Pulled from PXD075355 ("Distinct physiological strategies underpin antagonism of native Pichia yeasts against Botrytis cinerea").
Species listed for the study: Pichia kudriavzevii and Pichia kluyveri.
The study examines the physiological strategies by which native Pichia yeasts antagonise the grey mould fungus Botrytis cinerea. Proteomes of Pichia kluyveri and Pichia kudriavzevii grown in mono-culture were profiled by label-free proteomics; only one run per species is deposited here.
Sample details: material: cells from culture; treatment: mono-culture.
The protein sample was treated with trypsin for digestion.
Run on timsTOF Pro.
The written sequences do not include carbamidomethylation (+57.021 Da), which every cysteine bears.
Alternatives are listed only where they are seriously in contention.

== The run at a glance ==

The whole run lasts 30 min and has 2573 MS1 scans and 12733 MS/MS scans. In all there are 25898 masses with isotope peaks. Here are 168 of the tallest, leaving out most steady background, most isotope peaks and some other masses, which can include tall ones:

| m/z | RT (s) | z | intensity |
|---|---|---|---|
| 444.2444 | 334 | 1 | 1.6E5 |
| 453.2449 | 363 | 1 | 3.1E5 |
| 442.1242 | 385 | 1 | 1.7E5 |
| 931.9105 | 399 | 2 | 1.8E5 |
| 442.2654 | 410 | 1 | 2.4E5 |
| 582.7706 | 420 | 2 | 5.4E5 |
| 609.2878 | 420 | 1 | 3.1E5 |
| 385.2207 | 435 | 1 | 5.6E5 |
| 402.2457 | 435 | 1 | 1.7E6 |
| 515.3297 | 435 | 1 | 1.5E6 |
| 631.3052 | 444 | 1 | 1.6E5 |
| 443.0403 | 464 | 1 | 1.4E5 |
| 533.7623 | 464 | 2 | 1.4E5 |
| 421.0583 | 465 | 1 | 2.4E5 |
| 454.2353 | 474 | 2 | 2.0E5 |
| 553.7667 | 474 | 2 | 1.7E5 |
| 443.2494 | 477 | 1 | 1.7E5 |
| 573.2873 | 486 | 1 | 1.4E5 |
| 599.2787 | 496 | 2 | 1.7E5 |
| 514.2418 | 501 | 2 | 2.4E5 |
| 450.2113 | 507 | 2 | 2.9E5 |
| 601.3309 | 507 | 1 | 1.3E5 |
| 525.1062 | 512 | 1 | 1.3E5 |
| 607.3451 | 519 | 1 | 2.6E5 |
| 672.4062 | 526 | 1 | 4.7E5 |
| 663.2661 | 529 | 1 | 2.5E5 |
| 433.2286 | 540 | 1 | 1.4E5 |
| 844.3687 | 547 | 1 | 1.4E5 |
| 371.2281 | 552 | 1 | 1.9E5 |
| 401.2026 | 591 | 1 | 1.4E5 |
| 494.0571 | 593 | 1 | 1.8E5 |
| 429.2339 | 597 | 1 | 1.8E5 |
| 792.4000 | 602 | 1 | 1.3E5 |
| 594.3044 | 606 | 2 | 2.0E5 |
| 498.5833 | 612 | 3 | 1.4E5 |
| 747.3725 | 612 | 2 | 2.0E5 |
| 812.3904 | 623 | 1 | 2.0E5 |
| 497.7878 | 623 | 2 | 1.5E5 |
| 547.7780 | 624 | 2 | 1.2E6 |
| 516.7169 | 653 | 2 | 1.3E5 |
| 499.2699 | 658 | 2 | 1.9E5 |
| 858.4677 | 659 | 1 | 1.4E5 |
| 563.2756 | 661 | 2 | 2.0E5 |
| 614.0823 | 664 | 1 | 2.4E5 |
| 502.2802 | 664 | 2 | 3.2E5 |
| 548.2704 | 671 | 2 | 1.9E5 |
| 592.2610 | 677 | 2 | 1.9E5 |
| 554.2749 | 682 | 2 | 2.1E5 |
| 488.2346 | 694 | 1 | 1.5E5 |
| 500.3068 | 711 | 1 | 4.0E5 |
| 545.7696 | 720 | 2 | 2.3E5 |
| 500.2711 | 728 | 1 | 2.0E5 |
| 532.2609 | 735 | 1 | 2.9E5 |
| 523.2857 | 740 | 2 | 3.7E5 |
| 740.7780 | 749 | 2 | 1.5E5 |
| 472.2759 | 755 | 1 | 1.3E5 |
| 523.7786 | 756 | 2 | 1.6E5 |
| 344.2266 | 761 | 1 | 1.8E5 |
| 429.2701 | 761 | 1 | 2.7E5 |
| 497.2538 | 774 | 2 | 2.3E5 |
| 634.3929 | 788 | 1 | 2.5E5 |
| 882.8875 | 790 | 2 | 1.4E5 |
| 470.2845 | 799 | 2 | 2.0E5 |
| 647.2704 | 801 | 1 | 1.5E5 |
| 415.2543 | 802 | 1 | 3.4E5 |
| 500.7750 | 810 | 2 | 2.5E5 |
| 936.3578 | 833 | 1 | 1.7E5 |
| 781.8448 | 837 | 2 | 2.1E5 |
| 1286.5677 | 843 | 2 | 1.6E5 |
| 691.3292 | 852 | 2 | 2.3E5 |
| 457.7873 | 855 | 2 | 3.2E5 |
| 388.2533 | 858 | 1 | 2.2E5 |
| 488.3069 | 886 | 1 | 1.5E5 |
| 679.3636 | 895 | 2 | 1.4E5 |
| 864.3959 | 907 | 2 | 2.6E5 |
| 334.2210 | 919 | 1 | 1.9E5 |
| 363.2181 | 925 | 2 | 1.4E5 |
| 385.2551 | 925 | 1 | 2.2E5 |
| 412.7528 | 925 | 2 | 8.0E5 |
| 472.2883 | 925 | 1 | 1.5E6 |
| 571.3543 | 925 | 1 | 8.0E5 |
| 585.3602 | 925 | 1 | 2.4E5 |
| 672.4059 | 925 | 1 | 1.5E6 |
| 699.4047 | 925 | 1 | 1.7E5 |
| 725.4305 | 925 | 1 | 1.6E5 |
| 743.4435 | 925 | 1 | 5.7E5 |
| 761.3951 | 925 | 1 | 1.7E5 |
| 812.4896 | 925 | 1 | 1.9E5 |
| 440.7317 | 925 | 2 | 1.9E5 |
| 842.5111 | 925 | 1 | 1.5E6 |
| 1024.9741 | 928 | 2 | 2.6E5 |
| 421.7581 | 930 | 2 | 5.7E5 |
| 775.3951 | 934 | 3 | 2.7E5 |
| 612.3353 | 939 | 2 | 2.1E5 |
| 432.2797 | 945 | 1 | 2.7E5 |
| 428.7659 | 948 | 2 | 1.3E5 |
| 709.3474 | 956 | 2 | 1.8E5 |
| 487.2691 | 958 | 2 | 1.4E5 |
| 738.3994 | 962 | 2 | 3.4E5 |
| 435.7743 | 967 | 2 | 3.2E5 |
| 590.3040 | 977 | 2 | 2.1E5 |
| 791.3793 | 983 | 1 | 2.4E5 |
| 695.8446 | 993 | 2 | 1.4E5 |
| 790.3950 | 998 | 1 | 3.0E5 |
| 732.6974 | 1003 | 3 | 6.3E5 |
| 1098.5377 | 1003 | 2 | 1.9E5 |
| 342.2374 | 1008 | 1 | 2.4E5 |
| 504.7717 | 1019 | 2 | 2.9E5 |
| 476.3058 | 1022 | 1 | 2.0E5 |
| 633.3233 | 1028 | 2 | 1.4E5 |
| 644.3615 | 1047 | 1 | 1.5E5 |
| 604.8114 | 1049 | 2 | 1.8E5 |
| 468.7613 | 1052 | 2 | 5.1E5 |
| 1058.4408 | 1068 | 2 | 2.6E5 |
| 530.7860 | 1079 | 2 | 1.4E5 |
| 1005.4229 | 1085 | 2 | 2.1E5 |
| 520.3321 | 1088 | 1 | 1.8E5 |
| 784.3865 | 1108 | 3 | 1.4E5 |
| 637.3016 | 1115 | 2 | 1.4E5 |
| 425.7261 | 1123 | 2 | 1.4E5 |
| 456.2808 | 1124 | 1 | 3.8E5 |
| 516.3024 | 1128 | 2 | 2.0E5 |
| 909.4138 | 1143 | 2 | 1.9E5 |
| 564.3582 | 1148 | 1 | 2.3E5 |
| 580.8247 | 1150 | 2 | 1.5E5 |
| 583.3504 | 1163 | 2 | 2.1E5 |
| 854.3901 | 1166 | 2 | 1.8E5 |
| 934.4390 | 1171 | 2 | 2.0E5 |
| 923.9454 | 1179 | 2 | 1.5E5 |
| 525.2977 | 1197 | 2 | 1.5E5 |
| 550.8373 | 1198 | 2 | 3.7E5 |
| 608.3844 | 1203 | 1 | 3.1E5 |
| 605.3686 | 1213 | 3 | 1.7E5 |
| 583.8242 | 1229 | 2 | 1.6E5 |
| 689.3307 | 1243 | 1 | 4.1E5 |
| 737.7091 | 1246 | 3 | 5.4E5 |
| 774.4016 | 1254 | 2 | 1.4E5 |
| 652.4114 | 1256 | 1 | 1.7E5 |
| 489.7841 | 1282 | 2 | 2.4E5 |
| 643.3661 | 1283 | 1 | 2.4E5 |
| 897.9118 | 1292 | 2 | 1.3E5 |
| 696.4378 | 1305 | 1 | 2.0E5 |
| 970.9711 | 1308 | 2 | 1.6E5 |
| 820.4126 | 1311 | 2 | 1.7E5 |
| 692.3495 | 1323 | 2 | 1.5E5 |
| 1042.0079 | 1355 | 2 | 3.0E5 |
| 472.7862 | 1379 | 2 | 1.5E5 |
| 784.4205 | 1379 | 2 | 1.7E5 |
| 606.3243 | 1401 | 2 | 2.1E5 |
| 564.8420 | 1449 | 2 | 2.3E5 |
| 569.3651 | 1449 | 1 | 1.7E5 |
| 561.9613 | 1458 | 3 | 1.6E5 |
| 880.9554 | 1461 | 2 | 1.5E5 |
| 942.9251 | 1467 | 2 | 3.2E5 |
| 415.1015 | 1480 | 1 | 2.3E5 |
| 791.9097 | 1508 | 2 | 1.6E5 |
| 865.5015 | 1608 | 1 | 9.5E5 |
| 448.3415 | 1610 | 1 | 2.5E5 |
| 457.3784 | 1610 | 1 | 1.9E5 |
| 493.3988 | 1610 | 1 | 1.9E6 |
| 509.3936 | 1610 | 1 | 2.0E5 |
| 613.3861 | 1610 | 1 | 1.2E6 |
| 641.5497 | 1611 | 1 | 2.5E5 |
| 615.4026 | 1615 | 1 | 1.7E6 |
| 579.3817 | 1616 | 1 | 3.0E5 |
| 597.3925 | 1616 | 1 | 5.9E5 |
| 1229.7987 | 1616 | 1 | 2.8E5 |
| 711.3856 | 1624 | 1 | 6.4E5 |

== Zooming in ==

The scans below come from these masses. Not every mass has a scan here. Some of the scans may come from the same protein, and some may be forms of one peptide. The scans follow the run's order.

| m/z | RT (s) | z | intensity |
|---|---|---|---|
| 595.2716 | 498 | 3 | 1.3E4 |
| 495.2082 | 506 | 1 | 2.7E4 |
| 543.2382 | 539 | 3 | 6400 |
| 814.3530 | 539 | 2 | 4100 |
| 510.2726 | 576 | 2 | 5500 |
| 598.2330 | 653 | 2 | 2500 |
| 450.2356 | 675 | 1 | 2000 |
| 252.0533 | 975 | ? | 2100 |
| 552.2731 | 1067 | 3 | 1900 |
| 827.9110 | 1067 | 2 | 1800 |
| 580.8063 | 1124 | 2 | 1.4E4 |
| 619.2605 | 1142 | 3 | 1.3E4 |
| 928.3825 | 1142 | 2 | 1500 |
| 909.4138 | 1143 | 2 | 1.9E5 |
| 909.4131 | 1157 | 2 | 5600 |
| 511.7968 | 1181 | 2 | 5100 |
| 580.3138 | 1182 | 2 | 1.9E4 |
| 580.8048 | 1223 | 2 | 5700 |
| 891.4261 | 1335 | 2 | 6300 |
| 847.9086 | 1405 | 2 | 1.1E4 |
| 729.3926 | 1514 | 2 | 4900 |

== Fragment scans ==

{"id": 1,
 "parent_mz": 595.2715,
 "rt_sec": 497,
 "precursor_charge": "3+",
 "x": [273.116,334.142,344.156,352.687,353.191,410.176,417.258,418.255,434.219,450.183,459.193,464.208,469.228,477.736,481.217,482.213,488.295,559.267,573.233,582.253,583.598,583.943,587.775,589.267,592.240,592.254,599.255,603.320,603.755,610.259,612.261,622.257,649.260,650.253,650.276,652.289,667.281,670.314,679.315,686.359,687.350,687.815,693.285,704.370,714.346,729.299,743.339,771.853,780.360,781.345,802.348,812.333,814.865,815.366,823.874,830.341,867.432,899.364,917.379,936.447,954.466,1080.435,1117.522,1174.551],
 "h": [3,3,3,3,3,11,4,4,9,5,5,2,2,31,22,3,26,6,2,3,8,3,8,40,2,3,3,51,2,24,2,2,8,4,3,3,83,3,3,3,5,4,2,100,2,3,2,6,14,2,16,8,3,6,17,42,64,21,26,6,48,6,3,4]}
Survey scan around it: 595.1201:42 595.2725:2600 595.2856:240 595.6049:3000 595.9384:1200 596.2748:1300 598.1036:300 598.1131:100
Annotated peaks: 334.142 is b7(2+) | 344.156 is int(SGQA) | 352.687 is y6(2+) | 410.176 is b4 | 417.258 is y3 | 434.219 is y7(2+) | 450.183 is b9-H2O(2+) | 459.193 is b9(2+) | 469.228 is y8-NH3(2+) | 477.736 is y8(2+) | 481.217 is b5 | 488.295 is y4 | 559.267 is y9(2+) | 587.775 is y10(2+) | 589.267 is p-H2O(3+) | 592.254 is b6-H2O | 603.320 is y5 | 610.259 is b6 | 649.260 is b7-H2O | 650.253 is b7-NH3 | 667.281 is b7 | 679.315 is y12-NH3(2+) | 686.359 is y6-H2O | 687.350 is y6-NH3 | 687.815 is y12(2+) | 704.370 is y6 | 743.339 is y13-NH3(2+) | 771.853 is y14-NH3(2+) | 780.360 is y14(2+) | 802.348 is a8 | 812.333 is b8-H2O | 814.865 is y15-H2O(2+) | 815.366 is y15-NH3(2+) | 823.874 is y15(2+) | 830.341 is b8 | 867.432 is y7 | 899.364 is b9-H2O | 917.379 is b9 | 936.447 is y8-H2O | 954.466 is y8 | 1080.435 is b10 | 1117.522 is y9 | 1174.551 is y10
Peptide: HSGQAEGYSYTDANKR (prob. 99%)

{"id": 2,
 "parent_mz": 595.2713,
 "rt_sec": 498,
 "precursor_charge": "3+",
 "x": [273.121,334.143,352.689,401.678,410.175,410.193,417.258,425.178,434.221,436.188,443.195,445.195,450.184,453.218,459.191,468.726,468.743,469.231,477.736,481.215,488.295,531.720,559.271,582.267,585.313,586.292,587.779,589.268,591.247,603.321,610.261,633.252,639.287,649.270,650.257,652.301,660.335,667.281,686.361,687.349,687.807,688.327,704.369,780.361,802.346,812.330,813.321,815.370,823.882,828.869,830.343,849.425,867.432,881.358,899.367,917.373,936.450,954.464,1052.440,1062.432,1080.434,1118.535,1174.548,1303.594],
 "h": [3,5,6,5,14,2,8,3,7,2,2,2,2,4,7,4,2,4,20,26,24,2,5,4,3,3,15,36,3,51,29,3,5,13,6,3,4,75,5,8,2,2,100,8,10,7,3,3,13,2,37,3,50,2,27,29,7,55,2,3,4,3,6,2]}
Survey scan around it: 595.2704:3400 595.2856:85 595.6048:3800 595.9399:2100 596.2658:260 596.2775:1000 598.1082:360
The same precursor as scan 1 and at about the same time. Recurring here: scan 1's y7(2+), y8, y8(2+), y9(2+), y10, y10(2+), y14(2+) and y15(2+).
Annotated peaks: 273.121 is int(SGQ) | 334.143 is b7(2+) | 352.689 is y6(2+) | 410.175 is b4 | 417.258 is y3 | 434.221 is y7(2+) | 450.184 is b9-H2O(2+) | 453.218 is a5 | 459.191 is b9(2+) | 468.726 is y8-H2O(2+) | 469.231 is y8-H2O(2+) 13C | 477.736 is y8(2+) | 481.215 is b5 | 488.295 is y4 | 531.720 is b10-H2O(2+) | 559.271 is y9(2+) | 582.267 is a6 | 585.313 is y5-H2O | 586.292 is y5-NH3 | 587.779 is y10(2+) | 589.268 is p-H2O(3+) | 591.247 is b11(2+) | 603.321 is y5 | 610.261 is b6 | 639.287 is a7 | 649.270 is b7-H2O | 650.257 is b7-NH3 | 652.301 is y11(2+) | 667.281 is b7 | 686.361 is y6-H2O | 687.349 is y6-NH3 | 704.369 is y6 | 780.361 is y14(2+) | 802.346 is a8 | 812.330 is b8-H2O | 813.321 is b8-NH3 | 823.882 is y15(2+) | 830.343 is b8 | 849.425 is y7-H2O | 867.432 is y7 | 899.367 is b9-H2O | 917.373 is b9 | 936.450 is y8-H2O | 954.464 is y8 | 1052.440 is a10 | 1062.432 is b10-H2O | 1080.434 is b10 | 1174.548 is y10 | 1303.594 is y11
Peptide: HSGQAEGYSYTDANKR (prob. 99%)

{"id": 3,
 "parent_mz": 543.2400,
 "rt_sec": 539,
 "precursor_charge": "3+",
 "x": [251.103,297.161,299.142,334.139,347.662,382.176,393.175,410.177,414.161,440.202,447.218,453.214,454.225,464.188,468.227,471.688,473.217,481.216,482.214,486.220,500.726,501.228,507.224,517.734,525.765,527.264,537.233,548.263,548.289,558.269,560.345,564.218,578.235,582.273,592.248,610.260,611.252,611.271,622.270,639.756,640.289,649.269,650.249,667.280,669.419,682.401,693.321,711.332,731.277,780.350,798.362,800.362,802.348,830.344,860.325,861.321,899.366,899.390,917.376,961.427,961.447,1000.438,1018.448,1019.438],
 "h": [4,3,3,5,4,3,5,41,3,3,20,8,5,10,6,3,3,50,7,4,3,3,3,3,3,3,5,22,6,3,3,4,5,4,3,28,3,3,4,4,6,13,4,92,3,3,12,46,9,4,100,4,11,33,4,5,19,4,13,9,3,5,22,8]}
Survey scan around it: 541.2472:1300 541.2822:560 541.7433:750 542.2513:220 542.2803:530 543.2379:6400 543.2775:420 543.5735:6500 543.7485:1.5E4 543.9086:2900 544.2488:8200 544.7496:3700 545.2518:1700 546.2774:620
Relative to scan 2, the neutral mass is about 156.09 Da lighter. Shared peaks include scan 2's b4, b5, b6, b7, b8 and b9. Moved by the same mass: scan 2's y5 to 447.218 (y4 here), y6 to 548.263 (y5 here), y7 to 711.332 (y6 here), y8 to 798.362 (y7 here), y10 to 1018.448 (y9 here).
Annotated peaks: 251.103 is int(YS) | 410.177 is b4 | 447.218 is y4 | 464.188 is b5-NH3 | 481.216 is b5 | 500.726 is y9-H2O(2+) | 501.228 is y9-H2O(2+) 13C | 537.233 is p-H2O(3+) | 548.263 is y5 | 592.248 is b6-H2O | 610.260 is b6 | 639.756 is b12-H2O(2+) | 649.269 is b7-H2O | 650.249 is b7-NH3 | 667.280 is b7 | 693.321 is y6-H2O | 711.332 is y6 | 780.350 is y7-H2O | 798.362 is y7 | 802.348 is a8 | 830.344 is b8 | 899.366 is b9-H2O | 917.376 is b9 | 961.427 is y8 | 1000.438 is y9-H2O | 1018.448 is y9
Peptide: HSGQAEGYSYTDANK (prob. 99%)

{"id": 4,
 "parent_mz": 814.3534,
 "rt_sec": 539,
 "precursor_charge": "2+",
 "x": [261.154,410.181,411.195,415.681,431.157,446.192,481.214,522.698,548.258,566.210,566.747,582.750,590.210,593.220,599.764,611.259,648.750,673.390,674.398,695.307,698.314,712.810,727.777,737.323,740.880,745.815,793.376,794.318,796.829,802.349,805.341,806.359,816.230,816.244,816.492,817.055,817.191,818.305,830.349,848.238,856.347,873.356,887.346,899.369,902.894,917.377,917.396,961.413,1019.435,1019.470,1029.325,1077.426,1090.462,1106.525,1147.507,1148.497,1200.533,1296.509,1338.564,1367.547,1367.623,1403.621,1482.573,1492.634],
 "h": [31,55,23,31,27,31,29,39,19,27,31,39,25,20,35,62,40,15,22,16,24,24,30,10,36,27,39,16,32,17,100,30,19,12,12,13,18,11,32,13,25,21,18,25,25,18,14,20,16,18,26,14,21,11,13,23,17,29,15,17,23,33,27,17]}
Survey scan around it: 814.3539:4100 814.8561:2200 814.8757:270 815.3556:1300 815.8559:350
Same neutral mass as scan 3, in a different charge state and at about the same time. The peaks in common include that scan's b4, b5, b8, b9, y5 and y8.
Annotated peaks: 261.154 is y2 | 410.181 is b4 | 415.681 is b8(2+) | 481.214 is b5 | 548.258 is y5 | 593.220 is b6-NH3 | 648.750 is b12(2+) | 737.323 is y14-NH3(2+) | 745.815 is y14(2+) | 802.349 is a8 | 805.341 is p-H2O(2+) | 830.349 is b8 | 899.369 is b9-H2O | 917.377 is b9 | 961.413 is y8 | 1147.507 is y10 | 1200.533 is y11-H2O | 1296.509 is b12 | 1367.547 is b13 | 1403.621 is y13
Peptide: HSGQAEGYSYTDANK (prob. 99%)

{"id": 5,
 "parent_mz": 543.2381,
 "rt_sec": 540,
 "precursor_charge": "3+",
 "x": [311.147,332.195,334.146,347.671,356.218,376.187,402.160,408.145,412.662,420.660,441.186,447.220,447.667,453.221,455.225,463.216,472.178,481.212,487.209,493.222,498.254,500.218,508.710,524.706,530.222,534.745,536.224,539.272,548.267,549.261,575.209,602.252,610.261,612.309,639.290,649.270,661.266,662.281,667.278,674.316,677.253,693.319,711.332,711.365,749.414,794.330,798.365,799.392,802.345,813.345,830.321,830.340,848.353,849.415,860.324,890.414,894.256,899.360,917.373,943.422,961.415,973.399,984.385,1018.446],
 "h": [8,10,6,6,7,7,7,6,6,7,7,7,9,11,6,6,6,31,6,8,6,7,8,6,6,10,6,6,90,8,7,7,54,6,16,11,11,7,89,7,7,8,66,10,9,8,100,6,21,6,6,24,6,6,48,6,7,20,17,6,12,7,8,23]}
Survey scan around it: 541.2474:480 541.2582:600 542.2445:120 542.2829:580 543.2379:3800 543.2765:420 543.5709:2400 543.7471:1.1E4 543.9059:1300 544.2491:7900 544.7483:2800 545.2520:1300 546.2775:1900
Same neutral mass as scan 4, at another charge and at about the same time. The peaks in common include scan 4's b5, b8, b9, y5 and y8.
Annotated peaks: 332.195 is y3 | 334.146 is b7(2+) | 402.160 is int(TDAN) | 447.220 is y4 | 453.221 is a5 | 481.212 is b5 | 548.267 is y5 | 610.261 is b6 | 649.270 is b7-H2O | 667.278 is b7 | 693.319 is y6-H2O | 711.332 is y6 | 798.365 is y7 | 802.345 is a8 | 830.340 is b8 | 899.360 is b9-H2O | 917.373 is b9 | 943.422 is y8-H2O | 961.415 is y8 | 1018.446 is y9
Peptide: HSGQAEGYSYTDANK (prob. 99%)

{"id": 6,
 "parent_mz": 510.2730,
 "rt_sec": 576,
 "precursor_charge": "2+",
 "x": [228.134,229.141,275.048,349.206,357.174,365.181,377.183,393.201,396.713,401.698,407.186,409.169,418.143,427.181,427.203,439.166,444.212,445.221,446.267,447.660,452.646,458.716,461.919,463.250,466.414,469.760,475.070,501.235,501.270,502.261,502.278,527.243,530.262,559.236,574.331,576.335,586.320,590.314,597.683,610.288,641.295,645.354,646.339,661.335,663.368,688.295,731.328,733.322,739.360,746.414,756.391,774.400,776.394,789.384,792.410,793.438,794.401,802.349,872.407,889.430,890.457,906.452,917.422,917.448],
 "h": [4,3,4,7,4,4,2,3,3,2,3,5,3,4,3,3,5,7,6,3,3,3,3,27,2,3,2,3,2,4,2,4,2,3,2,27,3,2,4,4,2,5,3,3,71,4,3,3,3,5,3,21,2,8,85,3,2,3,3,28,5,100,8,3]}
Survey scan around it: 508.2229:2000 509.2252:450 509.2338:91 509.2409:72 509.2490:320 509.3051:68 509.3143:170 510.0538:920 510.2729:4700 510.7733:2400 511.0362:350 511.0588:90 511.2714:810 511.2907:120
Annotated peaks: 228.134 is b2 | 349.206 is y3 | 357.174 is b3 | 396.713 is y7(2+) | 427.181 is b4-NH3 | 444.212 is b4 | 445.221 is y8-NH3(2+) | 463.250 is y4 | 501.270 is p-H2O(2+) | 576.335 is y5 | 645.354 is y6-H2O | 646.339 is y6-NH3 | 663.368 is y6 | 774.400 is y7-H2O | 792.410 is y7 | 889.430 is y8-NH3 | 906.452 is y8
Peptide: INESINTTK (prob. 99%)

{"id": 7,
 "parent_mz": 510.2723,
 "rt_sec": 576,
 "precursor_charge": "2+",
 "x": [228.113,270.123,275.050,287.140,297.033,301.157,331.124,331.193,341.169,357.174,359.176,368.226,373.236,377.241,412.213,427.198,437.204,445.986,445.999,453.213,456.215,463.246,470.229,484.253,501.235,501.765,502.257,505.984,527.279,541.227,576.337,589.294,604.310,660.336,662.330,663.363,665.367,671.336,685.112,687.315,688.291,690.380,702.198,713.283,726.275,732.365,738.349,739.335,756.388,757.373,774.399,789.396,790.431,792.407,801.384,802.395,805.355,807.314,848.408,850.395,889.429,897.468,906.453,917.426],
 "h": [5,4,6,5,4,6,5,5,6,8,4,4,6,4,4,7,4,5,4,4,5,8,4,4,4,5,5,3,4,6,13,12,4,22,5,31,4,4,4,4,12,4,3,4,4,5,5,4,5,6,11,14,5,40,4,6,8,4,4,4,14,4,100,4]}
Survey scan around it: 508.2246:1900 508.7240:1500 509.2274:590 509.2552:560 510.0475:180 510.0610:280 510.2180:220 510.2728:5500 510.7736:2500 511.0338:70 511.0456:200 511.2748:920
The same precursor as scan 6 and at about the same time. The peaks in common include scan 6's b3, y4, y5, y6, y7 and y8.
Annotated peaks: 331.124 is int(NES) | 331.193 is y3-H2O | 357.174 is b3 | 463.246 is y4 | 501.765 is p-NH3(2+) | 576.337 is y5 | 663.363 is y6 | 671.336 is b6 | 774.399 is y7-H2O | 792.407 is y7 | 889.429 is y8-NH3 | 906.453 is y8
Peptide: INESINTTK (prob. 99%)

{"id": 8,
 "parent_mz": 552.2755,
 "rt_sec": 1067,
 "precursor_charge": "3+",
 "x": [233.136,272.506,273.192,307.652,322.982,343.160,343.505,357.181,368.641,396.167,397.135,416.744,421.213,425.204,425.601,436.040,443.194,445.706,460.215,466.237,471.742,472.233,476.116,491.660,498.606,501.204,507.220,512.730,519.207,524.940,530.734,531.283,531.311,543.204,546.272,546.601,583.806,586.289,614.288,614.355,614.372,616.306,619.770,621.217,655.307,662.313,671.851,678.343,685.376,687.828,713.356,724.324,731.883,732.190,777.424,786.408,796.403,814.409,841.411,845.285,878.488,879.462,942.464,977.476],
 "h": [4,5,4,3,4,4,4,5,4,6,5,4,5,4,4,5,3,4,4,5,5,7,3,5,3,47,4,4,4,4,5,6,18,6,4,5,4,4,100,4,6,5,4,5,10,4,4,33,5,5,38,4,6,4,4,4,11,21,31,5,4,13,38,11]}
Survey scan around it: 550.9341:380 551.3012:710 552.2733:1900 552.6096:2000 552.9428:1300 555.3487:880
Annotated peaks: 307.652 is b5(2+) | 343.160 is int(NDL) | 357.181 is b6(2+) | 421.213 is y7(2+) | 471.742 is y8(2+) | 501.204 is b4 | 531.311 is y5 | 546.272 is p-H2O(3+) | 546.601 is p-NH3(3+) | 614.288 is b5 | 678.343 is y6 | 713.356 is b6 | 786.408 is a7 | 796.403 is b7-H2O | 814.409 is b7 | 841.411 is y7 | 942.464 is y8 | 977.476 is b8
Peptide: DRNDLVTYM(ox)LEAAK (prob. 90%)

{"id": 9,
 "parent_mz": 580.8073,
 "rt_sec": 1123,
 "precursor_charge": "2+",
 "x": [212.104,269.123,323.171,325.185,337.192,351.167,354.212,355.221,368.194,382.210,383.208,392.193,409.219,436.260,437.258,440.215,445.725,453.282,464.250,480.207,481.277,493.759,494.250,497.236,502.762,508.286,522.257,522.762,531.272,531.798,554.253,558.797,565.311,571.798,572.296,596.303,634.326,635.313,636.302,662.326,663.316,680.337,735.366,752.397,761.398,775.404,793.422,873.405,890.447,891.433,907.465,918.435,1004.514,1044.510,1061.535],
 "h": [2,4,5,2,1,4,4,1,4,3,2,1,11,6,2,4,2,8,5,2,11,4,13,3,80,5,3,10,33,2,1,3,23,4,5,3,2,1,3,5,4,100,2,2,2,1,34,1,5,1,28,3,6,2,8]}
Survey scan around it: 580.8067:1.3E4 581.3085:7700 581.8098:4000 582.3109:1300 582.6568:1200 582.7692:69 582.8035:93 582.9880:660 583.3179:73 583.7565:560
Annotated peaks: 212.104 is int(PN) | 269.123 is int(GPN) | 325.185 is int(PNL) | 351.167 is b4-NH3 | 368.194 is b4 | 382.210 is int(GPNL) | 392.193 is y3-NH3 | 409.219 is y3 | 440.215 is int(PNLN(deam)) | 445.725 is y8-NH3(2+) | 453.282 is a5 | 464.250 is b5-NH3 | 481.277 is b5 | 493.759 is y9-H2O(2+) | 494.250 is y9-NH3(2+) | 497.236 is int(PNLN(deam)G) | 502.762 is y9(2+) | 508.286 is y4 | 522.762 is y10-NH3(2+) | 531.272 is y10(2+) | 565.311 is y5 | 571.798 is p-H2O(2+) | 572.296 is p-NH3(2+) | 596.303 is b6 | 635.313 is b7-H2O | 636.302 is b7-NH3 | 662.326 is y6-H2O | 663.316 is y6-NH3 | 680.337 is y6 | 735.366 is b8-NH3 | 752.397 is b8 | 775.404 is y7-H2O | 793.422 is y7 | 890.447 is y8-NH3 | 907.465 is y8 | 1004.514 is y9 | 1044.510 is y10-NH3 | 1061.535 is y10
Peptide: VGPNLN(deam)GVFSR (prob. 99%)

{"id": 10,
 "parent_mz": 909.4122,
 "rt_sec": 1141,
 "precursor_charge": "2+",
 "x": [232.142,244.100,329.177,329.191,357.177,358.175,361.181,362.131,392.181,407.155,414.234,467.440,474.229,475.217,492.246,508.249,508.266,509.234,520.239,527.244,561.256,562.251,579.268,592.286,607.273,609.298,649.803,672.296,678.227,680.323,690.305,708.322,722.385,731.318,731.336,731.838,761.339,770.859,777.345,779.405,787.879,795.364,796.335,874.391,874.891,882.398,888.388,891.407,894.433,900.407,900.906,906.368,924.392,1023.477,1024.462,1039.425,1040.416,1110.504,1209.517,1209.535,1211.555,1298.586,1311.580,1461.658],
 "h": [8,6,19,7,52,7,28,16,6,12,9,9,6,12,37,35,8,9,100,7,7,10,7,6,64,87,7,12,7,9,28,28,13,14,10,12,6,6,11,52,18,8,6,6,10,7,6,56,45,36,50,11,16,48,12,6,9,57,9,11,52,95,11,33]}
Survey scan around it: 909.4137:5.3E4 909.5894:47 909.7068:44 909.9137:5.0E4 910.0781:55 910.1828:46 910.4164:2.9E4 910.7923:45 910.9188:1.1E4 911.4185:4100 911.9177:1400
Annotated peaks: 232.142 is y2 | 357.177 is b4 | 361.181 is y3 | 392.181 is int(DIY) | 492.246 is a5 | 508.249 is y4 | 520.239 is b5 | 607.273 is b6 | 609.298 is y5 | 649.803 is y12(2+) | 680.323 is a7 | 690.305 is b7-H2O | 708.322 is b7 | 722.385 is y6 | 731.336 is y13(2+) | 731.838 is y13(2+) 13C | 777.345 is b8-H2O | 779.405 is y7 | 787.879 is y14(2+) | 795.364 is b8 | 894.433 is y8 | 900.407 is p-H2O(2+) | 900.906 is p-NH3(2+) | 906.368 is b9-H2O | 924.392 is b9 | 1023.477 is y9 | 1039.425 is b10 | 1110.504 is y10 | 1209.535 is b12 | 1211.555 is y11 | 1298.586 is y12 | 1461.658 is y13
Peptide: AGDIYSTSEDGLTFEGR (prob. 99%)

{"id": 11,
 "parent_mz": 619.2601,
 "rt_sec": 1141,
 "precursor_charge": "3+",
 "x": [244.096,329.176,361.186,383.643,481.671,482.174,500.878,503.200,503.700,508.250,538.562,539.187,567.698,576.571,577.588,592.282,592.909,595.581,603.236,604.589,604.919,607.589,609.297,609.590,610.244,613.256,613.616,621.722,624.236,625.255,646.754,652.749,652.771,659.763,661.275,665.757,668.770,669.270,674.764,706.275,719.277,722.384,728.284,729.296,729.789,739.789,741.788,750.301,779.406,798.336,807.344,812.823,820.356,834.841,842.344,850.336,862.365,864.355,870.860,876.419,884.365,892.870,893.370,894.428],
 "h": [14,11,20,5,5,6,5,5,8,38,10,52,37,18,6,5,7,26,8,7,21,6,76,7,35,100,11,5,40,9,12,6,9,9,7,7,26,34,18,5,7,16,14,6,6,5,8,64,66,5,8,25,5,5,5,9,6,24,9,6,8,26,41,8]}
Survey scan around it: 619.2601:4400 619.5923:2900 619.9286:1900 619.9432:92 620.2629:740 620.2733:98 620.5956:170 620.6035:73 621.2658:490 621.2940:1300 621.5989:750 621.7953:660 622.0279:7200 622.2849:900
Relative to scan 10, the neutral mass is about 37.95 Da heavier. Recurring here: scan 10's y3, y4, y5, y6, y7 and y8. Shifted by that mass, divided by the ion's charge: scan 10's y12(2+) to 668.770, y13(2+) to 750.301.
Annotated peaks: 244.096 is b3 | 361.186 is y3 | 508.250 is y4 | 576.571 is y15(3+) | 592.282 is y5-NH3 | 595.581 is y16(3+) | 609.297 is y5 | 613.256 is p-H2O(3+) | 625.255 is y11(2+) | 659.763 is y12-H2O(2+) | 668.770 is y12(2+) | 669.270 is y12(2+) 13C | 722.384 is y6 | 741.788 is y13-NH3(2+) | 750.301 is y13(2+) | 779.406 is y7 | 798.336 is y14-NH3(2+) | 864.355 is y15(2+) | 876.419 is y8-H2O | 884.365 is y16-NH3(2+) | 892.870 is y16(2+) | 893.370 is y16(2+) 13C | 894.428 is y8
Peptide: AGDIYSTSEDGLTFEGR with a calcium ion in place of two protons (+37.947 Da); the site is not settled (prob. 90%)

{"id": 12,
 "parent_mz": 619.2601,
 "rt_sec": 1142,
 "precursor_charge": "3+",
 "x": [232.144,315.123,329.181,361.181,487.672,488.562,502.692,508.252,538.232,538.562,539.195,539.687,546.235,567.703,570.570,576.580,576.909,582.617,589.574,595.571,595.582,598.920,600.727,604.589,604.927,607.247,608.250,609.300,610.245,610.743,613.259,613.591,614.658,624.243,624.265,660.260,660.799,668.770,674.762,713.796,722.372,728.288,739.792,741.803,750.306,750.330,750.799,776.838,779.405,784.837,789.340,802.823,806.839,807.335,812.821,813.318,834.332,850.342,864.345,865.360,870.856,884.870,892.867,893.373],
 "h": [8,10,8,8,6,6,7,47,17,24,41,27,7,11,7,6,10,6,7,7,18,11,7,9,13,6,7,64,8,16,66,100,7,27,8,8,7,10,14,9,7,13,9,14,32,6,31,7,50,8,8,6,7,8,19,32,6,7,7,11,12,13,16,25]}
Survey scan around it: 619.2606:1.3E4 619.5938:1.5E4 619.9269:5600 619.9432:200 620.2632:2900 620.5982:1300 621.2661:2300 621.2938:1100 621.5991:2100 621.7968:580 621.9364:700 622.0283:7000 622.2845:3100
The same precursor as scan 11 and at about the same time. Recurring here: scan 11's y5, y6, y7, y12(2+), y13(2+), y15(2+), y16(2+) and y16(3+).
Annotated peaks: 232.144 is y2 | 361.181 is y3 | 508.252 is y4 | 538.232 is y14(3+) | 538.562 is y14(3+) 13C | 595.582 is y16(3+) | 609.300 is y5 | 613.259 is p-H2O(3+) | 613.591 is p-NH3(3+) | 660.260 is y12-NH3(2+) | 668.770 is y12(2+) | 722.372 is y6 | 741.803 is y13-NH3(2+) | 750.306 is y13(2+) | 779.405 is y7 | 806.839 is y14(2+) | 807.335 is y14(2+) 13C | 864.345 is y15(2+) | 892.867 is y16(2+) | 893.373 is y16(2+) 13C
Peptide: AGDIYSTSEDGLTFEGR + a calcium ion in place of two protons (+37.947 Da) (site open) (prob. 90%)

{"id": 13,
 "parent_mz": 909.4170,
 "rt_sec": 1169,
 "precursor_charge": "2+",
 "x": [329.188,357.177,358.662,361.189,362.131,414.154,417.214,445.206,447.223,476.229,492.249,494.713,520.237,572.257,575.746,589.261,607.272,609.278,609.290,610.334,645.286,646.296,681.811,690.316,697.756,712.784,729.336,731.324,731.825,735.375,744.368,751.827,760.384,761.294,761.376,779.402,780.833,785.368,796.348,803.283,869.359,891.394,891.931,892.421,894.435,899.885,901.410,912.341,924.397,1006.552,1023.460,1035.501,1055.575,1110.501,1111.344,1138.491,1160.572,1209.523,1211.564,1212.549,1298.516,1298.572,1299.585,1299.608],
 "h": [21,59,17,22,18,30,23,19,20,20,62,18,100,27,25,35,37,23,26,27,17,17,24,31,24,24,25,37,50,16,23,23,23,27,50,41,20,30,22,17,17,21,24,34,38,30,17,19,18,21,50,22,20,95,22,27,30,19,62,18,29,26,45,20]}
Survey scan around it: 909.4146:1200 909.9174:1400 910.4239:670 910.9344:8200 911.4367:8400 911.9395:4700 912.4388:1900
Same precursor as scan 10 and at about the same time. Recurring here: scan 10's y5, y7, y8, y9, y10, y11, y12 and y13(2+).
Annotated peaks: 357.177 is b4 | 361.189 is y3 | 520.237 is b5 | 589.261 is b6-H2O | 607.272 is b6 | 609.290 is y5 | 690.316 is b7-H2O | 731.324 is y13(2+) | 731.825 is y13(2+) 13C | 779.402 is y7 | 894.435 is y8 | 924.397 is b9 | 1023.460 is y9 | 1110.501 is y10 | 1209.523 is b12 | 1211.564 is y11 | 1298.572 is y12
Peptide: AGDIYSTSEDGLTFEGR (prob. 99%)

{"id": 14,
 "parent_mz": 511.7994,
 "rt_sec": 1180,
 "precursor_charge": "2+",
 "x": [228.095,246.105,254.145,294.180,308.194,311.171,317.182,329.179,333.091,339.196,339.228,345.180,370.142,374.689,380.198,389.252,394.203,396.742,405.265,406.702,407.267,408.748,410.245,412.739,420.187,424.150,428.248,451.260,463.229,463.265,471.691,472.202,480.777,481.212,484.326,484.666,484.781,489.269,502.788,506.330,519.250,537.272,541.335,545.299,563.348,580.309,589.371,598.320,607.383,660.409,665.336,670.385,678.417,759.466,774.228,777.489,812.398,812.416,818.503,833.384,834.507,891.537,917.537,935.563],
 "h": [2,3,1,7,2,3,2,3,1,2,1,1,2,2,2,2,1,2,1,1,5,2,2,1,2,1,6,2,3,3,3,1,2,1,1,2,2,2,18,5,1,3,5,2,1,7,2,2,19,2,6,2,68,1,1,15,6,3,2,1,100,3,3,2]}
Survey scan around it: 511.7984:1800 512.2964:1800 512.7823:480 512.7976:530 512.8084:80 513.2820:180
Annotated peaks: 228.095 is b3-H2O | 246.105 is b3 | 294.180 is y2 | 317.182 is a4 | 345.180 is b4 | 389.252 is y7(2+) | 407.267 is y3 | 408.748 is y8-H2O(2+) | 502.788 is p-H2O(2+) | 506.330 is y4 | 589.371 is y5-H2O | 598.320 is b7-H2O | 607.383 is y5 | 660.409 is y6-H2O | 678.417 is y6 | 759.466 is y7-H2O | 777.489 is y7 | 834.507 is y8 | 917.537 is y9-H2O | 935.563 is y9
Peptide: STGVATVIFK (prob. 99%)

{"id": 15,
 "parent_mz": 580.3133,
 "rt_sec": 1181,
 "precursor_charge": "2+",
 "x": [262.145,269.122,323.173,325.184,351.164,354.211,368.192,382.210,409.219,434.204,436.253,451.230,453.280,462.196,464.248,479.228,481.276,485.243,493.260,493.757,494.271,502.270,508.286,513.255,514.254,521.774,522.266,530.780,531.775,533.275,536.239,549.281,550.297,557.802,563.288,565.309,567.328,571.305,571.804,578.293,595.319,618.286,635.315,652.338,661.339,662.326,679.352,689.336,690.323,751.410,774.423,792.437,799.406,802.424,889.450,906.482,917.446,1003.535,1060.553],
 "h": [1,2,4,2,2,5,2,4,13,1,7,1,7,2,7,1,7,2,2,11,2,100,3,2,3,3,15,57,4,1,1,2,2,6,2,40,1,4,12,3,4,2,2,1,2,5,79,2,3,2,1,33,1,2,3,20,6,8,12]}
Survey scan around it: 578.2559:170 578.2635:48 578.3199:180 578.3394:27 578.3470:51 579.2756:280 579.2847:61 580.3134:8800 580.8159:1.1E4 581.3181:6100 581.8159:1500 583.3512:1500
Compared with scan 9, the neutral mass is about 0.99 Da lighter. Shared peaks include scan 9's b4, b5, y3, y4 and y5. Shifted by that mass: that scan's b6 to 595.319, b8 to 751.410, y6 to 679.352, y7 to 792.437, y8 to 906.482.
Annotated peaks: 269.122 is int(GPN) | 325.184 is int(PNL) | 351.164 is b4-NH3 | 368.192 is b4 | 382.210 is int(GPNL) | 409.219 is y3 | 453.280 is a5 | 464.248 is b5-NH3 | 481.276 is b5 | 493.260 is y9-H2O(2+) | 493.757 is y9-NH3(2+) | 502.270 is y9(2+) | 508.286 is y4 | 521.774 is y10-H2O(2+) | 522.266 is y10-NH3(2+) | 530.780 is y10(2+) | 565.309 is y5 | 567.328 is a6 | 571.305 is p-H2O(2+) | 571.804 is p-NH3(2+) | 578.293 is b6-NH3 | 595.319 is b6 | 635.315 is b7-NH3 | 652.338 is b7 | 661.339 is y6-H2O | 662.326 is y6-NH3 | 679.352 is y6 | 751.410 is b8 | 774.423 is y7-H2O | 792.437 is y7 | 889.450 is y8-NH3 | 906.482 is y8 | 1003.535 is y9 | 1060.553 is y10
Peptide: VGPNLNGVFSR (prob. 99%)

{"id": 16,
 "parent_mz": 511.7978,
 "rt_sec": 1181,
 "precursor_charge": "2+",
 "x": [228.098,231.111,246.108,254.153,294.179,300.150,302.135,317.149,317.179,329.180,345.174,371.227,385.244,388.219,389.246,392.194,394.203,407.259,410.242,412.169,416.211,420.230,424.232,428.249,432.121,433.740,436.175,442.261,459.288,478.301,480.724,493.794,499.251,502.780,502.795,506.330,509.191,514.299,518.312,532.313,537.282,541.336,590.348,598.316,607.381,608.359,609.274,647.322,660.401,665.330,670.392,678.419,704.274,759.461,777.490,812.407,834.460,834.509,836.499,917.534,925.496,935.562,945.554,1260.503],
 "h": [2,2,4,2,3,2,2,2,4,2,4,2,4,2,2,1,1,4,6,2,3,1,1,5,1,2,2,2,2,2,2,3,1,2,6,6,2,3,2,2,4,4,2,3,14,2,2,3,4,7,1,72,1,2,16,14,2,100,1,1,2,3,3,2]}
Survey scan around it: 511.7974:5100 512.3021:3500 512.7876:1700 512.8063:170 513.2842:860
Same precursor as scan 14 and at about the same time. Shared peaks include that scan's y3, y4, y5, y6, y7, y7(2+), y8 and y9.
Annotated peaks: 228.098 is b3-H2O | 246.108 is b3 | 294.179 is y2 | 317.179 is a4 | 329.180 is int(TGVA) | 345.174 is b4 | 371.227 is int(VATV) | 385.244 is int(ATVI) | 388.219 is a5 | 389.246 is y7(2+) | 407.259 is y3 | 416.211 is b5 | 499.251 is b6-H2O | 502.795 is p-H2O(2+) | 506.330 is y4 | 590.348 is y5-NH3 | 598.316 is b7-H2O | 607.381 is y5 | 660.401 is y6-H2O | 678.419 is y6 | 759.461 is y7-H2O | 777.490 is y7 | 834.509 is y8 | 917.534 is y9-H2O | 935.562 is y9
Peptide: STGVATVIFK (prob. 99%)

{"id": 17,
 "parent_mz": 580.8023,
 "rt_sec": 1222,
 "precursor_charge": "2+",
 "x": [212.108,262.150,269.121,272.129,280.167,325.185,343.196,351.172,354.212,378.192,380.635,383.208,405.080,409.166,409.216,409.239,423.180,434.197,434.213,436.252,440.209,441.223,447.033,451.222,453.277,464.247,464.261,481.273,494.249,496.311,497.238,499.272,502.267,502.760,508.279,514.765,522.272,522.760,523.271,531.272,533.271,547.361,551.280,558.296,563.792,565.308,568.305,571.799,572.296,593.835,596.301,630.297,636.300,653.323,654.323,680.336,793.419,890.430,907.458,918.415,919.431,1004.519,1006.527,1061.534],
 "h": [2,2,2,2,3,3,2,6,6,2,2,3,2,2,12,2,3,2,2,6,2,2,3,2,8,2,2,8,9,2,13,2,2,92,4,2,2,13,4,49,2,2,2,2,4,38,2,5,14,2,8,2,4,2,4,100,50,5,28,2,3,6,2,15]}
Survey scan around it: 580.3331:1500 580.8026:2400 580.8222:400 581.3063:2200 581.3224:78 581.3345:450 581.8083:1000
Same precursor as scan 9, but 2 min later. Shared peaks include that scan's y5, y6, y7, y8, y9, y9(2+), y10 and y10(2+).
Annotated peaks: 262.150 is y2 | 269.121 is int(GPN) | 325.185 is int(PNL) | 409.216 is y3 | 440.209 is int(PNLN(deam)) | 453.277 is a5 | 464.247 is b5-NH3 | 481.273 is b5 | 494.249 is y9-NH3(2+) | 502.760 is y9(2+) | 508.279 is y4 | 522.272 is y10-H2O(2+) | 522.760 is y10-NH3(2+) | 531.272 is y10(2+) | 565.308 is y5 | 568.305 is a6 | 571.799 is p-H2O(2+) | 572.296 is p-NH3(2+) | 596.301 is b6 | 636.300 is b7-NH3 | 653.323 is b7 | 680.336 is y6 | 793.419 is y7 | 890.430 is y8-NH3 | 907.458 is y8 | 1004.519 is y9 | 1061.534 is y10
Peptide: VGPNLN(deam)GVFSR (prob. 90%)

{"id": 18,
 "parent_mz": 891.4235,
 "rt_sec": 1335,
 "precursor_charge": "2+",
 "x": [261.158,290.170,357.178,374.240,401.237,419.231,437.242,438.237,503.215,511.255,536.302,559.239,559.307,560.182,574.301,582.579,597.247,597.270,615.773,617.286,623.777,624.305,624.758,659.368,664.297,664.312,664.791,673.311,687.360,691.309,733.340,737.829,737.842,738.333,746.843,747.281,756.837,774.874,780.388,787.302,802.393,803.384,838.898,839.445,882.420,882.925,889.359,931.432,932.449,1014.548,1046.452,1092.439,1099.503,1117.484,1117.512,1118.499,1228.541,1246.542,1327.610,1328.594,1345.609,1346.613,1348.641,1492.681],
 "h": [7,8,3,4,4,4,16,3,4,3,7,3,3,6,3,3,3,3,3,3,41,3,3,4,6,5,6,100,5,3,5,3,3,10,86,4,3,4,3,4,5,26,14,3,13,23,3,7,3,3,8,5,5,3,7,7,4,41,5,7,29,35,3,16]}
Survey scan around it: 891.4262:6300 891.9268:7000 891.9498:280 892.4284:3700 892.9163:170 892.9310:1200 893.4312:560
Annotated peaks: 290.170 is y3 | 401.237 is b4 | 419.231 is y4-H2O | 437.242 is y4 | 536.302 is y5 | 559.307 is b6 | 659.368 is a7 | 687.360 is b7 | 802.393 is b8 | 882.420 is p-H2O(2+) | 882.925 is p-NH3(2+) | 931.432 is b9 | 1046.452 is b10 | 1099.503 is b11-H2O | 1117.512 is b11 | 1228.541 is b12-H2O | 1246.542 is b12 | 1327.610 is b13-H2O | 1328.594 is b13-NH3 | 1345.609 is b13 | 1346.613 is b13 13C | 1492.681 is b14
Peptide: ISVTGTQDEDAEVFIAS (prob. 99%)

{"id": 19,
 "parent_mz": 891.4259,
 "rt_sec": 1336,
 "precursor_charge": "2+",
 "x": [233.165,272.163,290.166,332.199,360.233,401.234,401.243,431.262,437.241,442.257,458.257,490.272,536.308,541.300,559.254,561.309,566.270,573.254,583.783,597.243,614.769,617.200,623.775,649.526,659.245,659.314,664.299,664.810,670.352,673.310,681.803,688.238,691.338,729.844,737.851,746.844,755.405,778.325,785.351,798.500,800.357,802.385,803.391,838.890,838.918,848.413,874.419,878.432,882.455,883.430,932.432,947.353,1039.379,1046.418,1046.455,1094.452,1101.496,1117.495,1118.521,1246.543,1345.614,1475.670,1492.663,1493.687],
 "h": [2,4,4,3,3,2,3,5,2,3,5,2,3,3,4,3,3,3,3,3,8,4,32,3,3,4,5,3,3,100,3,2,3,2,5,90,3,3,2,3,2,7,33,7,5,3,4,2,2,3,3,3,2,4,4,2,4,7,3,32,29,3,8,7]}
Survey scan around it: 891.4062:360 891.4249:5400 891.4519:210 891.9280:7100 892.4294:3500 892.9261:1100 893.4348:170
The same precursor as scan 18 and at about the same time. Recurring here: that scan's b10, b11, b12, b13, b14, y3, y4 and y5.
Annotated peaks: 272.163 is y3-H2O | 290.166 is y3 | 401.243 is b4 | 431.262 is int(VFIA) | 437.241 is y4 | 458.257 is b5 | 536.308 is y5 | 541.300 is b6-H2O | 670.352 is b7-NH3 | 785.351 is b8-NH3 | 802.385 is b8 | 1046.455 is b10 | 1117.495 is b11 | 1246.543 is b12 | 1345.614 is b13 | 1475.670 is b14-NH3 | 1492.663 is b14
Peptide: ISVTGTQDEDAEVFIAS (prob. 99%)

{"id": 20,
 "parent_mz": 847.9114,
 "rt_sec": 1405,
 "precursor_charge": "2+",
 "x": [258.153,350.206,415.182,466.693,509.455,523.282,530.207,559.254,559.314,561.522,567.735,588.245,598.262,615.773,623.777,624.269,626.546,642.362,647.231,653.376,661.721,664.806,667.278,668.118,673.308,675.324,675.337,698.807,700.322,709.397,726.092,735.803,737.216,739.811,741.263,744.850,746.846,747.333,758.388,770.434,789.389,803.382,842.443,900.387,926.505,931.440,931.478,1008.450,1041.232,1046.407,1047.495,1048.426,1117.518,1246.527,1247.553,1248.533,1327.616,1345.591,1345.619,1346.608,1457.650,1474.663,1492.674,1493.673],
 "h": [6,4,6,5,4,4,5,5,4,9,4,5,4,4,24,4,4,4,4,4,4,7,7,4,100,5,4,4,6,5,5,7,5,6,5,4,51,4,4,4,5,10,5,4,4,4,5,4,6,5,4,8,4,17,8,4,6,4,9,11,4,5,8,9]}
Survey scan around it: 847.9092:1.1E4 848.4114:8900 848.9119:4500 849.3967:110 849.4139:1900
Against scan 18, the neutral mass is about 87.02 Da lighter. The peaks in common include scan 18's b6, b9, b11, b12, b13 and b14.
Annotated peaks: 350.206 is y3 | 559.314 is b6 | 931.440 is b9 | 1008.450 is y9 | 1117.518 is b11 | 1246.527 is b12 | 1327.616 is b13-H2O | 1345.619 is b13 | 1474.663 is b14-H2O | 1492.674 is b14 | 1493.673 is b14 13C
Peptide: ISVTGTQDEDAEVFIA (prob. 90%)

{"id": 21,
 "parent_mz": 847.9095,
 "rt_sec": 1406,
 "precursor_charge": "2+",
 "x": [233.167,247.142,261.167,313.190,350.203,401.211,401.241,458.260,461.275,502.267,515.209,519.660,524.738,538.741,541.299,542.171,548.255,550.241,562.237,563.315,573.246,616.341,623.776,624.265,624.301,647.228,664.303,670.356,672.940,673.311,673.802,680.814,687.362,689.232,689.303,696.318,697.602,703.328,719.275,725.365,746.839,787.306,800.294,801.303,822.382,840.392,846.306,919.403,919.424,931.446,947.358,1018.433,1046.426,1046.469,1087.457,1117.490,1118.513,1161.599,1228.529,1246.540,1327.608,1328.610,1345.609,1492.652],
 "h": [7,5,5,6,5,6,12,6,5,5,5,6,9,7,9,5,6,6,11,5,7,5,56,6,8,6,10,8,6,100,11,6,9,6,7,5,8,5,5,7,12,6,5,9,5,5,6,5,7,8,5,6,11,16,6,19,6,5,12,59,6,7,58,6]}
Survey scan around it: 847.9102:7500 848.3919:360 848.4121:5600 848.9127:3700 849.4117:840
The same precursor as scan 20 and at about the same time. The peaks in common include scan 20's b9, b12, b13, b14 and y3.
Annotated peaks: 350.203 is y3 | 401.241 is b4 | 458.260 is b5 | 541.299 is b6-H2O | 687.362 is b7 | 931.446 is b9 | 1046.469 is b10 | 1117.490 is b11 | 1118.513 is y10-H2O | 1228.529 is b12-H2O | 1246.540 is b12 | 1327.608 is b13-H2O | 1328.610 is b13-NH3 | 1345.609 is b13 | 1492.652 is b14
Peptide: ISVTGTQDEDAEVFIA (prob. 99%)

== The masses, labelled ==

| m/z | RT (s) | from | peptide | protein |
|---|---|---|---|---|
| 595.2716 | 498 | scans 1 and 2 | HSGQAEGYSYTDANKR | Cytochrome c isoform 1 (A0AAV5QZW3) |
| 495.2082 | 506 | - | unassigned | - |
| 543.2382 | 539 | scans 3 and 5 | HSGQAEGYSYTDANK | Cytochrome c isoform 1 (A0AAV5QZW3) |
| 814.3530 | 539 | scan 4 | HSGQAEGYSYTDANK | Cytochrome c isoform 1 (A0AAV5QZW3) |
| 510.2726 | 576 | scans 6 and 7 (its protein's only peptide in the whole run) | INESINTTK | Eis1 protein (A0AAV5R409) (rests on one peptide) |
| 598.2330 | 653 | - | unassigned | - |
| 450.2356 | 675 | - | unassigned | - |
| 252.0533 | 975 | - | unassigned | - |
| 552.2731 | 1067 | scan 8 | DRNDLVTYM(ox)LEAAK | Cytochrome c isoform 1 (A0AAV5QZW3) |
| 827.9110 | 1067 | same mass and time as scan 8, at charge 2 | DRNDLVTYM(ox)LEAAK | Cytochrome c isoform 1 (A0AAV5QZW3) |
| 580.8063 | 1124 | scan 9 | VGPNLN(deam)GVFSR | Cytochrome c isoform 1 (A0AAV5QZW3) |
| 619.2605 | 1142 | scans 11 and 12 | AGDIYSTSEDGLTFEGR with a calcium ion in place of two protons (+37.947 Da); the site is not settled | Uncharacterized protein (A0AAV5RB62) |
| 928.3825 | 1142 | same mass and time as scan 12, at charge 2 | AGDIYSTSEDGLTFEGR with a calcium ion in place of two protons (+37.947 Da) (unlocalised) | Uncharacterized protein (A0AAV5RB62) |
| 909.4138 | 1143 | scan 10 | AGDIYSTSEDGLTFEGR | Uncharacterized protein (A0AAV5RB62) |
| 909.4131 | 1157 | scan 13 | AGDIYSTSEDGLTFEGR | Uncharacterized protein (A0AAV5RB62) |
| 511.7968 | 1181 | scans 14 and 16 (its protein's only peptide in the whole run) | STGVATVIFK | RRM domain-containing protein (A0A1Z8JW10) (rests on one peptide) |
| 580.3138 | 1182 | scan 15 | VGPNLNGVFSR | Cytochrome c isoform 1 (A0AAV5QZW3) |
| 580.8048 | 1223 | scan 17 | VGPNLN(deam)GVFSR | Cytochrome c isoform 1 (A0AAV5QZW3) |
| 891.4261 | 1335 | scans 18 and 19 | ISVTGTQDEDAEVFIAS | Uncharacterized protein (A0AAV5RB62) |
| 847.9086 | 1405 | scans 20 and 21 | ISVTGTQDEDAEVFIA | Uncharacterized protein (A0AAV5RB62) |
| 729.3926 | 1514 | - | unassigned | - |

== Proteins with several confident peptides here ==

- Scans 1, 2, 3, 4, 5, 8, 9, 15 and 17: 4 peptides of Cytochrome c isoform 1 (DAPK24_009070, A0AAV5QZW3). These scans cover residues 35-61 and 97-110 of its 110 residues.
- Scans 10, 11, 12, 13, 18, 19, 20 and 21: 3 peptides of Uncharacterized protein (DAPK24_051880, A0AAV5RB62). These scans cover residues 125-141 and 149-165 of its 573 residues.